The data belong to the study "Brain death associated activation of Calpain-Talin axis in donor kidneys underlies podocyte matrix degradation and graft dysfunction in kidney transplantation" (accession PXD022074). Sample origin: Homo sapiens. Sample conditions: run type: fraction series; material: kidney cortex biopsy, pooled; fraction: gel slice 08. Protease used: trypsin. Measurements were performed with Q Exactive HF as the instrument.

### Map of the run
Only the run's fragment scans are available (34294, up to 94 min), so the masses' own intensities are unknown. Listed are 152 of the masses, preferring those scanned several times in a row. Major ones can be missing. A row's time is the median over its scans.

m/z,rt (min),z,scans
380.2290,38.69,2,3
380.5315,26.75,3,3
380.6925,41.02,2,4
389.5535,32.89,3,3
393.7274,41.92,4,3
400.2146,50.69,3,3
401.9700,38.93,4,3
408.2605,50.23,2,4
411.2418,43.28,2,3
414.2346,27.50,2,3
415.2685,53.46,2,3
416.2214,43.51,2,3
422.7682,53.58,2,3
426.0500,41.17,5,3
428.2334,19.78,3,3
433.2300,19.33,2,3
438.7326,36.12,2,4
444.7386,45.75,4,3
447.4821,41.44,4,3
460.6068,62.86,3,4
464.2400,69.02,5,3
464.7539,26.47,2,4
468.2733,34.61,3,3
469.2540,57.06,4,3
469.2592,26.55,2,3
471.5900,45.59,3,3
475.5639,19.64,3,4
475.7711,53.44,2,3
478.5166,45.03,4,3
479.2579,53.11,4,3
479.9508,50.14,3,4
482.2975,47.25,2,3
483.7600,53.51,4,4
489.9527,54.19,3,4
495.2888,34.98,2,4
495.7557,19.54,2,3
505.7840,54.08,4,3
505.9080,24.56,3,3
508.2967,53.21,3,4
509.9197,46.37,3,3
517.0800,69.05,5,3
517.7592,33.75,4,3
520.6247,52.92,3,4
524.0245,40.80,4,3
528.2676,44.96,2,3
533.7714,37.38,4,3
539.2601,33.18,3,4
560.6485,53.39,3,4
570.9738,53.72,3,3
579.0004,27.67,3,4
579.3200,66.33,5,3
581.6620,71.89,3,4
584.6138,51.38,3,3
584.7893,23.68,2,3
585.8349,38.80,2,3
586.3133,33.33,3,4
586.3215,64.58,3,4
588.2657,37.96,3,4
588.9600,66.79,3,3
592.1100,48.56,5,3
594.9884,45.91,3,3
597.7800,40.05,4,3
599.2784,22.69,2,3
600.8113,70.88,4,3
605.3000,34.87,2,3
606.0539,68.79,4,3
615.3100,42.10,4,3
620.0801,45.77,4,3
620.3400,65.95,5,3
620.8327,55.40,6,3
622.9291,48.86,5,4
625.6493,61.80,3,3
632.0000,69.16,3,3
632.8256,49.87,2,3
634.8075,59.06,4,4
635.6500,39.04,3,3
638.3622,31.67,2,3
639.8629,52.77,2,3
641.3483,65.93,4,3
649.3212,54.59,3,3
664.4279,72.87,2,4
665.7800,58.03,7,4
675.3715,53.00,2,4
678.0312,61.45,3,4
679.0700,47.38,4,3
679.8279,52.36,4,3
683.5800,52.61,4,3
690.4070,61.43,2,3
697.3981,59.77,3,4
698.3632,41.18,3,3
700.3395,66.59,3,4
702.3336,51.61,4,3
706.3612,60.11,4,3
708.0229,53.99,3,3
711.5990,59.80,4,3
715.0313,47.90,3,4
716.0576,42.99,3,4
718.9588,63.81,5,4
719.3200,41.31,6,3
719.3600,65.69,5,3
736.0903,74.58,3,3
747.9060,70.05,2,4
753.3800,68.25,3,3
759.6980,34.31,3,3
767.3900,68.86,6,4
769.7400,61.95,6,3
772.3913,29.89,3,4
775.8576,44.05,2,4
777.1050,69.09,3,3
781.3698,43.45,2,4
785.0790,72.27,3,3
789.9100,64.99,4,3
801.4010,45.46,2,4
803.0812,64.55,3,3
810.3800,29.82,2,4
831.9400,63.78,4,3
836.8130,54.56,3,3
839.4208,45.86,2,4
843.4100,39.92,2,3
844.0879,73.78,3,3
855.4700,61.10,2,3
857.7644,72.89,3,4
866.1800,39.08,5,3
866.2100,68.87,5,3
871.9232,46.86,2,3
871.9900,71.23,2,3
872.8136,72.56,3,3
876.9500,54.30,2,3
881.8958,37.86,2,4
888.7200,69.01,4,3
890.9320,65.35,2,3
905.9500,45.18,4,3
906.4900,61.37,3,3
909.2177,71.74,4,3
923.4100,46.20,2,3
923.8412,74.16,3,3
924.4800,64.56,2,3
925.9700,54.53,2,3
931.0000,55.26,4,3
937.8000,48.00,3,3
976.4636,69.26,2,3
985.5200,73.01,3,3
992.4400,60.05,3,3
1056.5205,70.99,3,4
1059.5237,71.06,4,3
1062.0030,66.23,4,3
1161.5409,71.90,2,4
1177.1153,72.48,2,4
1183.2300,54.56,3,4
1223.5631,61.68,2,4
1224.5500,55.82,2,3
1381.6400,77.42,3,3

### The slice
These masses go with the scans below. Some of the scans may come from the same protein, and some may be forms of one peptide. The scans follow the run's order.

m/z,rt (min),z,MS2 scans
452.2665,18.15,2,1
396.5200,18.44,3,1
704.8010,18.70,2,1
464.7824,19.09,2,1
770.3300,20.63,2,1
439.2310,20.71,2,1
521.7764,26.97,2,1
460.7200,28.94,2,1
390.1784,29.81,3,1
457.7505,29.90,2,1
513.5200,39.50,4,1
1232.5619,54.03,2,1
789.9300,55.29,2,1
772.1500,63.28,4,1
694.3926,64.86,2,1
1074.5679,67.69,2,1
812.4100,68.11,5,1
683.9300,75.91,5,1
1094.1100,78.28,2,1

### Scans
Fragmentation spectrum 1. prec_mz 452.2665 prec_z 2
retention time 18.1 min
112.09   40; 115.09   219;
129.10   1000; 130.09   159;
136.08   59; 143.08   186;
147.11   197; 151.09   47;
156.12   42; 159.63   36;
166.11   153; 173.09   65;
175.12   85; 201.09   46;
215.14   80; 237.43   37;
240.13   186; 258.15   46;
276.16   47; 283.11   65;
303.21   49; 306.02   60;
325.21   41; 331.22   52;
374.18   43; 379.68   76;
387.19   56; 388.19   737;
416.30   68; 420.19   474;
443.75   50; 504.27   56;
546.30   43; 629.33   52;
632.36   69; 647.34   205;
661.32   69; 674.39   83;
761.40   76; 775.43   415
Interpreted peaks: 147.11 = y1 +K; 303.21 = y2 +R; 416.30 = y3 +L; 674.39 = y5 +EE; 775.43 = y6 +T; 129.10 = y1-H2O; 130.09 = y1-NH3; 443.75 = parent-NH3++; 112.09 = Imm-R-NH3
Best candidate: KTEELRK
Est. probability: 98%
From: A-kinase anchor protein 8-like (AKAP8L, Q9ULX6)

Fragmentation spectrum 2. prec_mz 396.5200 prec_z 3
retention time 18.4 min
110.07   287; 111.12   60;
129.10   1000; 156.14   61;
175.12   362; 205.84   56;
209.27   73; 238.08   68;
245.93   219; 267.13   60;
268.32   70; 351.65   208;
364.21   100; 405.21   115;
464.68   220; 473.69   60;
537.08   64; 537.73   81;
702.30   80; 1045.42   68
Interpreted peaks: 175.12 = y1 +R; 405.21 = y3 +TE; 702.30 = y5 +C[+57.0215]H; 351.65 = y5++; 473.69 = y7++ +ED; 537.73 = y8++ +K; 464.68 = y7-H2O++; 110.07 = Imm-H
Best candidate: LKEDC[+57.0215]HTER
Est. probability: 99%
From: Metastasis-associated in colon cancer protein 1 (MACC1, Q6ZN28)

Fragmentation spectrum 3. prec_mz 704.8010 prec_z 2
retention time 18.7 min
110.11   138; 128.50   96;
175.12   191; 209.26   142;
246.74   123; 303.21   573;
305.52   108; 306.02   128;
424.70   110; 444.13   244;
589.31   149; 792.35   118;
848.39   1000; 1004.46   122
Interpreted peaks: 175.12 = y1 +R; 303.21 = y2 +K; 589.31 = y5 +NGD; 848.39 = y8 +GSD; 424.70 = y8++; 1004.46 = y10 +GV; 444.13 = b5-H2O
Best candidate: DSDSGVGSDNGDKR
Est. probability: 90%
From: Leucine-rich repeat and calponin homology domain-containing protein 1 (LRCH1, Q9Y2L9)

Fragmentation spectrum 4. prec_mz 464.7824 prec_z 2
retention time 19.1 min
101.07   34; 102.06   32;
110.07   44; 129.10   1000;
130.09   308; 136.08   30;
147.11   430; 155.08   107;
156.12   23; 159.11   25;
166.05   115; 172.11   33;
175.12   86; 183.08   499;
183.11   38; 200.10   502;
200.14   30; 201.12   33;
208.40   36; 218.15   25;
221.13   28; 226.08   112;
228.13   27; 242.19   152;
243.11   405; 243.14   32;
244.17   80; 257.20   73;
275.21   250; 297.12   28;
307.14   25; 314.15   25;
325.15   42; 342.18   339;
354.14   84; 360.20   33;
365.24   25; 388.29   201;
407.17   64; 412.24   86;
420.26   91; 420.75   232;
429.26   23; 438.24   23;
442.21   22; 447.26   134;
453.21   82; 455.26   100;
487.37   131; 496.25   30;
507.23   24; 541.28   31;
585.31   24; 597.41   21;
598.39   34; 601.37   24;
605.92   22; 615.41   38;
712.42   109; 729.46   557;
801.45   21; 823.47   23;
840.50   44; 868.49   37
Interpreted peaks: 147.11 = y1 +K; 275.21 = y2 +K; 388.29 = y3 +L; 487.37 = y4 +V; 615.41 = y5 +Q; 729.46 = y6 +N; 365.24 = y6++; 429.26 = y7++ +Q; 200.10 = b2 +AQ; 314.15 = b3 +N; 442.21 = b4 +Q; 541.28 = b5 +V; 129.10 = y1-H2O; 130.09 = y1-NH3; 257.20 = y2-H2O; 598.39 = y5-NH3; 712.42 = y6-NH3; 840.50 = y7-NH3; 420.75 = y7-NH3++; 183.08 = b2-NH3; 297.12 = b3-NH3; 172.11 = a2; 228.13 = internal QV; 242.19 = internal LK; 243.11 = internal QN; 342.18 = internal NQV; 455.26 = internal NQVL; 101.07 = Imm-Q
Best candidate: AQNQVLKK
Est. probability: 99%
From: Protein phosphatase 1 regulatory subunit 21 (PPP1R21, Q6ZMI0)

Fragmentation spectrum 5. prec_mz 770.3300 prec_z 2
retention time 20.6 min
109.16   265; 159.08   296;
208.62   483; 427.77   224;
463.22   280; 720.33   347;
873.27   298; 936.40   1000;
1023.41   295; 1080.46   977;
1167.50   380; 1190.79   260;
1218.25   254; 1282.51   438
Interpreted peaks: 463.22 = y5; 720.33 = y7 +EQ; 936.40 = y9 +SE; 1080.46 = y11 +GS; 1167.50 = y12 +S; 1282.51 = y13 +D; 159.08 = b2 +AS
Best candidate: ASVDSGSSEEQGGSSR
Est. probability: 90%
From: Polymeric immunoglobulin receptor (PIGR, P01833)

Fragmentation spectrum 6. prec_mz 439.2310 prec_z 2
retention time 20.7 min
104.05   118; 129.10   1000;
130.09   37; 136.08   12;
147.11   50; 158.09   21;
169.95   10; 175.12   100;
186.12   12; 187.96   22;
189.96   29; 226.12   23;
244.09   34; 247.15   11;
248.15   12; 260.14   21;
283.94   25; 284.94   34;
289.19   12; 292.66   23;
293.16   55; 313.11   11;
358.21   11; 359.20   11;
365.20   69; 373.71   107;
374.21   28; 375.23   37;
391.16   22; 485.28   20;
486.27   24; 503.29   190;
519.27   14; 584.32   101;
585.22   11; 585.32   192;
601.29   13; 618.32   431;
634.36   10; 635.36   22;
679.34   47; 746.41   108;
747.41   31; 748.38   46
Interpreted peaks: 175.12 = y1 +R; 375.23 = y3 +SL; 503.29 = y4 +Q; 618.32 = y5 +D; 746.41 = y6 +K; 373.71 = y6++; 260.14 = b2 +MK; 158.09 = y1-NH3; 358.21 = y3-NH3; 485.28 = y4-H2O; 486.27 = y4-NH3; 601.29 = y5-NH3; 365.20 = y6-NH3++; 104.05 = Imm-M
Best candidate: MKDQSLR
Est. probability: 99%
From: Protein phosphatase 1 regulatory subunit 21 (PPP1R21, Q6ZMI0)

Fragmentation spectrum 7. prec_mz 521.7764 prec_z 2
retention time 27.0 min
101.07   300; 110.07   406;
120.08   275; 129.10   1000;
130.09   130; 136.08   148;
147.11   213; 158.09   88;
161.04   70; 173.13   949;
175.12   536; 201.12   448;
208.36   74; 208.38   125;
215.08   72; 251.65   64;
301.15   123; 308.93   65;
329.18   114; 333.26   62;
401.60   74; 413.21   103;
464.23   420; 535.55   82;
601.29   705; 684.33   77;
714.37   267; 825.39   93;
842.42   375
Interpreted peaks: 175.12 = y1 +R; 464.23 = y4 +GTM; 601.29 = y5 +H; 301.15 = y5++; 714.37 = y6 +I; 842.42 = y7 +Q; 201.12 = b2 +SI; 329.18 = b3 +Q; 158.09 = y1-NH3; 413.21 = y7-NH3++; 173.13 = a2; 101.07 = Imm-Q; 110.07 = Imm-H
Best candidate: SIQIHGTMR
Est. probability: 99%
From: Extended synaptotagmin-2 (ESYT2, A0FGR8)

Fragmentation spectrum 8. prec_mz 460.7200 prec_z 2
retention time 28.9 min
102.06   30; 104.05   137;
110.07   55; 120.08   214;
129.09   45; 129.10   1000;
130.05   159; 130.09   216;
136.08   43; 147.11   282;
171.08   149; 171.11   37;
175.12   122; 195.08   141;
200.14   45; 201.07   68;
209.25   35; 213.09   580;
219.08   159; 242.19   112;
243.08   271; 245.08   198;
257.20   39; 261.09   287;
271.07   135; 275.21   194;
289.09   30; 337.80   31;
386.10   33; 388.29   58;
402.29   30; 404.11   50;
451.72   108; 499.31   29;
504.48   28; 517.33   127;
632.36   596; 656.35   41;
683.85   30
Interpreted peaks: no assignments
Best candidate: unassigned

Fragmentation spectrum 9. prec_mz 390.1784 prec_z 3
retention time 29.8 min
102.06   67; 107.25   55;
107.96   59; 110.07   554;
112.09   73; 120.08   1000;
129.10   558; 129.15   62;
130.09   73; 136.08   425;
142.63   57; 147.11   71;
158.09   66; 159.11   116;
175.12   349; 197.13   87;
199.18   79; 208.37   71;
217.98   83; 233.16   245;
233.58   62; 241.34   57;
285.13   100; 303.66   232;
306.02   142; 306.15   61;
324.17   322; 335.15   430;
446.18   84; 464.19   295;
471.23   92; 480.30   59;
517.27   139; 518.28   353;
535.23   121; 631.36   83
Interpreted peaks: 175.12 = y1 +R; 335.15 = y2 +C[+57.0215]; 464.19 = y3 +E; 535.23 = y4 +A; 324.17 = b3 +SVH; 471.23 = b4 +F; 158.09 = y1-NH3; 446.18 = y3-H2O; 306.15 = b3-H2O; 159.11 = a2; 285.13 = internal HF; 102.06 = Imm-E; 110.07 = Imm-H; 112.09 = Imm-R-NH3; 120.08 = Imm-F; 136.08 = Imm-Y
Best candidate: SVHFYAEC[+57.0215]R
Est. probability: 99%
From: Protein phosphatase 1 regulatory subunit 21 (PPP1R21, Q6ZMI0)

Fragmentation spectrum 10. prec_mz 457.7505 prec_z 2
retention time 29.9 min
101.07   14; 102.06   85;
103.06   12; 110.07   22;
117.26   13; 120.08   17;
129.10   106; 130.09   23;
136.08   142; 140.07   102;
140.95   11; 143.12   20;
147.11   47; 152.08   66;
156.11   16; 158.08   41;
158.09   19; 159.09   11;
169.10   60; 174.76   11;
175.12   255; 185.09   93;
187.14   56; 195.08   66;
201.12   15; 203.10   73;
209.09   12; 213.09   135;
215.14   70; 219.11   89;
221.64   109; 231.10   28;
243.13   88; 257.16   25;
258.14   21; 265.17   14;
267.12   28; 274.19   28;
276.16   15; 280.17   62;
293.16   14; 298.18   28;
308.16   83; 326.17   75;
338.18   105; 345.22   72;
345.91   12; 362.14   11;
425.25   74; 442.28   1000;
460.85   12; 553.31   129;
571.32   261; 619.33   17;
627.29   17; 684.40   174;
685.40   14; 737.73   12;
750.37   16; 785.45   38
Interpreted peaks: 175.12 = y1 +R; 274.19 = y2 +V; 345.22 = y3 +A; 442.28 = y4 +P; 221.64 = y4++; 571.32 = y5 +E; 684.40 = y6 +I; 785.45 = y7 +T; 231.10 = b2 +ET; 158.09 = y1-NH3; 257.16 = y2-NH3; 425.25 = y4-NH3; 553.31 = y5-H2O; 213.09 = b2-H2O; 326.17 = b3-H2O; 102.06 = a1; 203.10 = a2; 169.10 = internal PA; 187.14 = internal TI-CO; 215.14 = internal TI; 243.13 = internal IE
Best candidate: ETIEPAVR
Est. probability: 99%
From: Extended synaptotagmin-2 (ESYT2, A0FGR8)

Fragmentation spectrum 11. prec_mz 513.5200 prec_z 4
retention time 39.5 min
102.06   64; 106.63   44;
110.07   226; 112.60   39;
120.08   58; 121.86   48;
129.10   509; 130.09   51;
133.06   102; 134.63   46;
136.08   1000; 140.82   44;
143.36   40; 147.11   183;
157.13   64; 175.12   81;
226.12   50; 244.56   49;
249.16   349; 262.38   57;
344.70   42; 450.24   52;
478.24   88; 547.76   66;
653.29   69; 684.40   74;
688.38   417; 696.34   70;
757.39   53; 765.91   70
Interpreted peaks: no assignments
Best candidate: none found

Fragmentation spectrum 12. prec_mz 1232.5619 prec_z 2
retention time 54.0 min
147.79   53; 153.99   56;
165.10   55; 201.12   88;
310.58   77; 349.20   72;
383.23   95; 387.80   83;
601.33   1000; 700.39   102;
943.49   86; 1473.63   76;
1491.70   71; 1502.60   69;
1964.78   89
Interpreted peaks: 601.33 = y5; 700.39 = y6 +V; 943.49 = y8 +NE; 1473.63 = y13; 1964.78 = y18; 201.12 = b2 +SL; 383.23 = b4-H2O
Best candidate: SLLSVSSGMEGDNEDNEVPEVTR
Est. probability: 90%
From: Phosphoinositide 3-kinase adapter protein 1 (PIK3AP1, Q6ZUJ8)

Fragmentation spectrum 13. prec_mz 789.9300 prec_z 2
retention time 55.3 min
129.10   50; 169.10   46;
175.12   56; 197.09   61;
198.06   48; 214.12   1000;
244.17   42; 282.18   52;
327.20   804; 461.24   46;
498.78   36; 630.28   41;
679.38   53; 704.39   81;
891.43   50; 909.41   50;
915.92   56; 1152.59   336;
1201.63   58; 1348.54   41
Interpreted peaks: 244.17 = y2 +PK; 704.39 = y6; 1152.59 = y10; 214.12 = b2 +VN; 327.20 = b3 +L; 129.10 = y1-H2O; 197.09 = b2-NH3; 461.24 = internal PSLY
Best candidate: VNLVPSYTPSLYPK isolated at M+1
Est. probability: 90%
From: Isoform 4 of Rap1 GTPase-activating protein 1 (RAP1GAP, P47736-4)

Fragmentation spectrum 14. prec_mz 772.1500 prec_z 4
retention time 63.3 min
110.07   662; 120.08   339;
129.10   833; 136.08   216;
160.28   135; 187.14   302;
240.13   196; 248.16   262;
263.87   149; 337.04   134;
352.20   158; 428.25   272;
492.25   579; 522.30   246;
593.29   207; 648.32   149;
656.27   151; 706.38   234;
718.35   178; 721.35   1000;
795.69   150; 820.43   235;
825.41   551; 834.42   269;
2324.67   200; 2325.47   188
Interpreted peaks: 248.16 = y2 +TK; 721.35 = y6; 820.43 = y7 +V; 352.20 = b3 +TLH; 834.42 = b15++; 129.10 = y1-H2O; 825.41 = b15-H2O++; 187.14 = a2; 428.25 = internal SIIN; 110.07 = Imm-H; 120.08 = Imm-F
Best candidate: TLHEDLSGRLEESLSIINEKVPFNDTK isolated at M+1
Est. probability: 40%
Could also be: TLHEDLSGRLEESLSIIN[+0.9840]EKVPFNDTK (prob. 20%)
A deamidated peptide is hard to tell from a heavier isotope of the unmodified one.
From: Protein phosphatase 1 regulatory subunit 21 (PPP1R21, Q6ZMI0), if the peptide is right

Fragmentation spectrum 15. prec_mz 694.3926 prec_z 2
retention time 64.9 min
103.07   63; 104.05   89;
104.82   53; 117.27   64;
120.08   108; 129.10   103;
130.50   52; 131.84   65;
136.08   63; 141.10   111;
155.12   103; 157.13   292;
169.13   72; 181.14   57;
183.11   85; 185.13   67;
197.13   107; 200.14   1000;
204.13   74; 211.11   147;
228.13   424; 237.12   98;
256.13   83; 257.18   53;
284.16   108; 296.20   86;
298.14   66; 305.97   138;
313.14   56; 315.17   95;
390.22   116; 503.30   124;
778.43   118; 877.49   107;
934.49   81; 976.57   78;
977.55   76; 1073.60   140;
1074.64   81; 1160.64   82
Interpreted peaks: 204.13 = y2 +GK; 390.22 = y3 +W; 503.30 = y4 +L; 778.43 = y6 +FQ; 877.49 = y7 +V; 976.57 = y8 +V; 1073.60 = y9 +P; 1160.64 = y10 +S; 228.13 = b2 +NI; 315.17 = b3 +S; 129.10 = y1-H2O; 211.11 = b2-NH3; 298.14 = b3-NH3; 200.14 = a2; 169.13 = internal PV-CO; 197.13 = internal PV; 284.16 = internal SPV; 296.20 = internal PVV; 120.08 = Imm-F
Best candidate: NISPVVFQLWGK
Est. probability: 99%
From: Metastasis-associated in colon cancer protein 1 (MACC1, Q6ZN28)

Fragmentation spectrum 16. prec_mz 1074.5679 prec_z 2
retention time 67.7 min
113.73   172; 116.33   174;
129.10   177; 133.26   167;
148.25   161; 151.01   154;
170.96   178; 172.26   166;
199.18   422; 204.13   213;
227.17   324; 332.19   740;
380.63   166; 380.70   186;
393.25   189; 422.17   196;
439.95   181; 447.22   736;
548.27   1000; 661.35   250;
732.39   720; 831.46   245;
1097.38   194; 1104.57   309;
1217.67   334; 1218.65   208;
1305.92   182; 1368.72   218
Interpreted peaks: 204.13 = y2 +GK; 332.19 = y4 +GA; 447.22 = y5 +N[+0.9840]; 548.27 = y6 +T; 661.35 = y7 +L; 732.39 = y8 +A; 831.46 = y9 +V; 1217.67 = y13; 227.17 = b2 +LI; 129.10 = y1-H2O; 199.18 = a2
Best candidate: LITTNDC[+57.0215]ILSSVVALTN[+0.9840]GAGK
Est. probability: 90%
From: Protein phosphatase 1 regulatory subunit 21 (PPP1R21, Q6ZMI0)

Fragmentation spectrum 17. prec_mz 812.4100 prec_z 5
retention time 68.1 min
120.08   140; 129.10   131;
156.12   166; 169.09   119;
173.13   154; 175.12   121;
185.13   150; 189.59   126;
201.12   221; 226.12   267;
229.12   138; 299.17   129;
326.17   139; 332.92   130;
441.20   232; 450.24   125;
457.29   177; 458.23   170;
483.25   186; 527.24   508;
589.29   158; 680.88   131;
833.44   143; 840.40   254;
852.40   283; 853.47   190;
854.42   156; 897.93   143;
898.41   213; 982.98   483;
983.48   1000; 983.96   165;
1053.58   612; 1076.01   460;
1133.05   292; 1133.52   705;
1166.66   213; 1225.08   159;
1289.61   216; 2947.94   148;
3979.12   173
Interpreted peaks: 175.12 = y1 +R; 457.29 = y4 +PGK; 833.44 = y8; 840.40 = y15++; 897.93 = y16++ +D; 982.98 = y18++ +GL; 1076.01 = y19++ +W; 1133.05 = y20++ +N; 1225.08 = y22++ +AI; 1289.61 = y23++ +E; 185.13 = b2 +AL; 527.24 = internal PQSVD; 120.08 = Imm-F; 983.48 = y18++ isotope
Best candidate: ALPQSVDPLDIETVEAINWGLDSYSHKEDASAFPGKR isolated at M+2
Est. probability: 85%
From: FHF complex subunit HOOK interacting protein 2A (FHIP2A, Q5W0V3)

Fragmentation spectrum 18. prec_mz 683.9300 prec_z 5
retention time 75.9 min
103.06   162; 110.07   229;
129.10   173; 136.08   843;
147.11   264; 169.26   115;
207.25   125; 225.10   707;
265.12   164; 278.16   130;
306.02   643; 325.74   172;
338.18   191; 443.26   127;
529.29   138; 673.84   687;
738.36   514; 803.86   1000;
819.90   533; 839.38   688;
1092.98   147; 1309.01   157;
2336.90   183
Interpreted peaks: 147.11 = y1 +K; 278.16 = y2 +M; 529.29 = y9++; 673.84 = y12++ +SMA; 738.36 = y13++ +E; 819.90 = y14++ +Y; 225.10 = b2 +SH; 338.18 = b3 +I; 803.86 = b14++; 839.38 = b15++ +A; 129.10 = y1-H2O; 110.07 = Imm-H; 136.08 = Imm-Y
Best candidate: SHIKEELMHGEEADAVYESMAHLSTDLLMK isolated at M+1
Est. probability: 90%
From: Phosphoinositide 3-kinase adapter protein 1 (PIK3AP1, Q6ZUJ8)

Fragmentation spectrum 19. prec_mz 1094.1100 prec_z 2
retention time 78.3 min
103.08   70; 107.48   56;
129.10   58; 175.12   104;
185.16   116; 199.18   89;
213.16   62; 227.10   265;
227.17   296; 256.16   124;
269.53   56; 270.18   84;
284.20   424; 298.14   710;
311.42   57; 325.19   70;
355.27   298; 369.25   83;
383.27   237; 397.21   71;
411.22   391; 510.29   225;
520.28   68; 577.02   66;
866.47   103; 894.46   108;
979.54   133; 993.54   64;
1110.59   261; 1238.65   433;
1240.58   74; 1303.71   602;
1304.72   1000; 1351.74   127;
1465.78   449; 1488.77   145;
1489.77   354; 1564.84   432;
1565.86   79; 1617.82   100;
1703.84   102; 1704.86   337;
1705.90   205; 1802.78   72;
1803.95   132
Interpreted peaks: 175.12 = y1 +R; 866.47 = y7; 1110.59 = y9 +ML; 1238.65 = y10 +Q; 1351.74 = y11 +L; 1465.78 = y12 +N; 1564.84 = y13 +V; 213.16 = b2 +VI; 510.29 = b5 +PEA; 979.54 = y17-NH3++; 1304.72 = b12-NH3; 185.16 = a2; 284.20 = internal AIV; 298.14 = internal PEA; 411.22 = internal IPEA
Best candidate: VIPEAIVNLQMLTYLNLSR
Est. probability: 99%
From: Leucine-rich repeat and calponin homology domain-containing protein 1 (LRCH1, Q9Y2L9)

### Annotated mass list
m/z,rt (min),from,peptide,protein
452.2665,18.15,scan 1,KTEELRK,AKAP8L
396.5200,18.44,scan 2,LKEDC[+57.0215]HTER,MACC1
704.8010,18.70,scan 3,DSDSGVGSDNGDKR,LRCH1
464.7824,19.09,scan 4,AQNQVLKK,PPP1R21
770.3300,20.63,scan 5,ASVDSGSSEEQGGSSR,PIGR
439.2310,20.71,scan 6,MKDQSLR,PPP1R21
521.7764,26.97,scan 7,SIQIHGTMR,ESYT2
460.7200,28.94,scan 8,not assigned,-
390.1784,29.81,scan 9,SVHFYAEC[+57.0215]R,PPP1R21
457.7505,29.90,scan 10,ETIEPAVR,ESYT2
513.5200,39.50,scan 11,not assigned,-
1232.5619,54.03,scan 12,SLLSVSSGMEGDNEDNEVPEVTR,PIK3AP1
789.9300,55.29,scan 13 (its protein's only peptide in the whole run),VNLVPSYTPSLYPK isolated at M+1,RAP1GAP (rests on one peptide)
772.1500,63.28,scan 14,TLHEDLSGRLEESLSIINEKVPFNDTK isolated at M+1 (only a guess),"PPP1R21, if the peptide is right"
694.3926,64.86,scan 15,NISPVVFQLWGK,MACC1
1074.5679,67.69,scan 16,LITTNDC[+57.0215]ILSSVVALTN[+0.9840]GAGK,PPP1R21
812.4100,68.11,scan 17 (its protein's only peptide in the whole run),ALPQSVDPLDIETVEAINWGLDSYSHKEDASAFPGKR isolated at M+2,FHIP2A (rests on one peptide)
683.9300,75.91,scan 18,SHIKEELMHGEEADAVYESMAHLSTDLLMK isolated at M+1,PIK3AP1
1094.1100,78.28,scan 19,VIPEAIVNLQMLTYLNLSR,LRCH1

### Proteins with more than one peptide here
- Scans 2 and 15: 2 peptides of Metastasis-associated in colon cancer protein 1 (MACC1, Q6ZN28). These scans cover residues 411-422 and 700-708 of its 852 residues.
- Scans 3 and 19: 2 peptides of Leucine-rich repeat and calponin homology domain-containing protein 1 (LRCH1, Q9Y2L9). These scans cover residues 134-152 and 320-333 of its 728 residues.
- Scans 4, 6, 9 and 16: 4 peptides of Protein phosphatase 1 regulatory subunit 21 (PPP1R21, Q6ZMI0). These scans cover residues 22-29, 47-53, 462-482 and 689-697 of its 780 residues. Scan 14 may belong here too.
- Scans 7 and 10: 2 peptides of Extended synaptotagmin-2 (ESYT2, A0FGR8). These scans cover residues 219-226 and 293-301 of its 921 residues.
- Scans 12 and 18: 2 peptides of Phosphoinositide 3-kinase adapter protein 1 (PIK3AP1, Q6ZUJ8). These scans cover residues 403-432 and 734-756 of its 805 residues.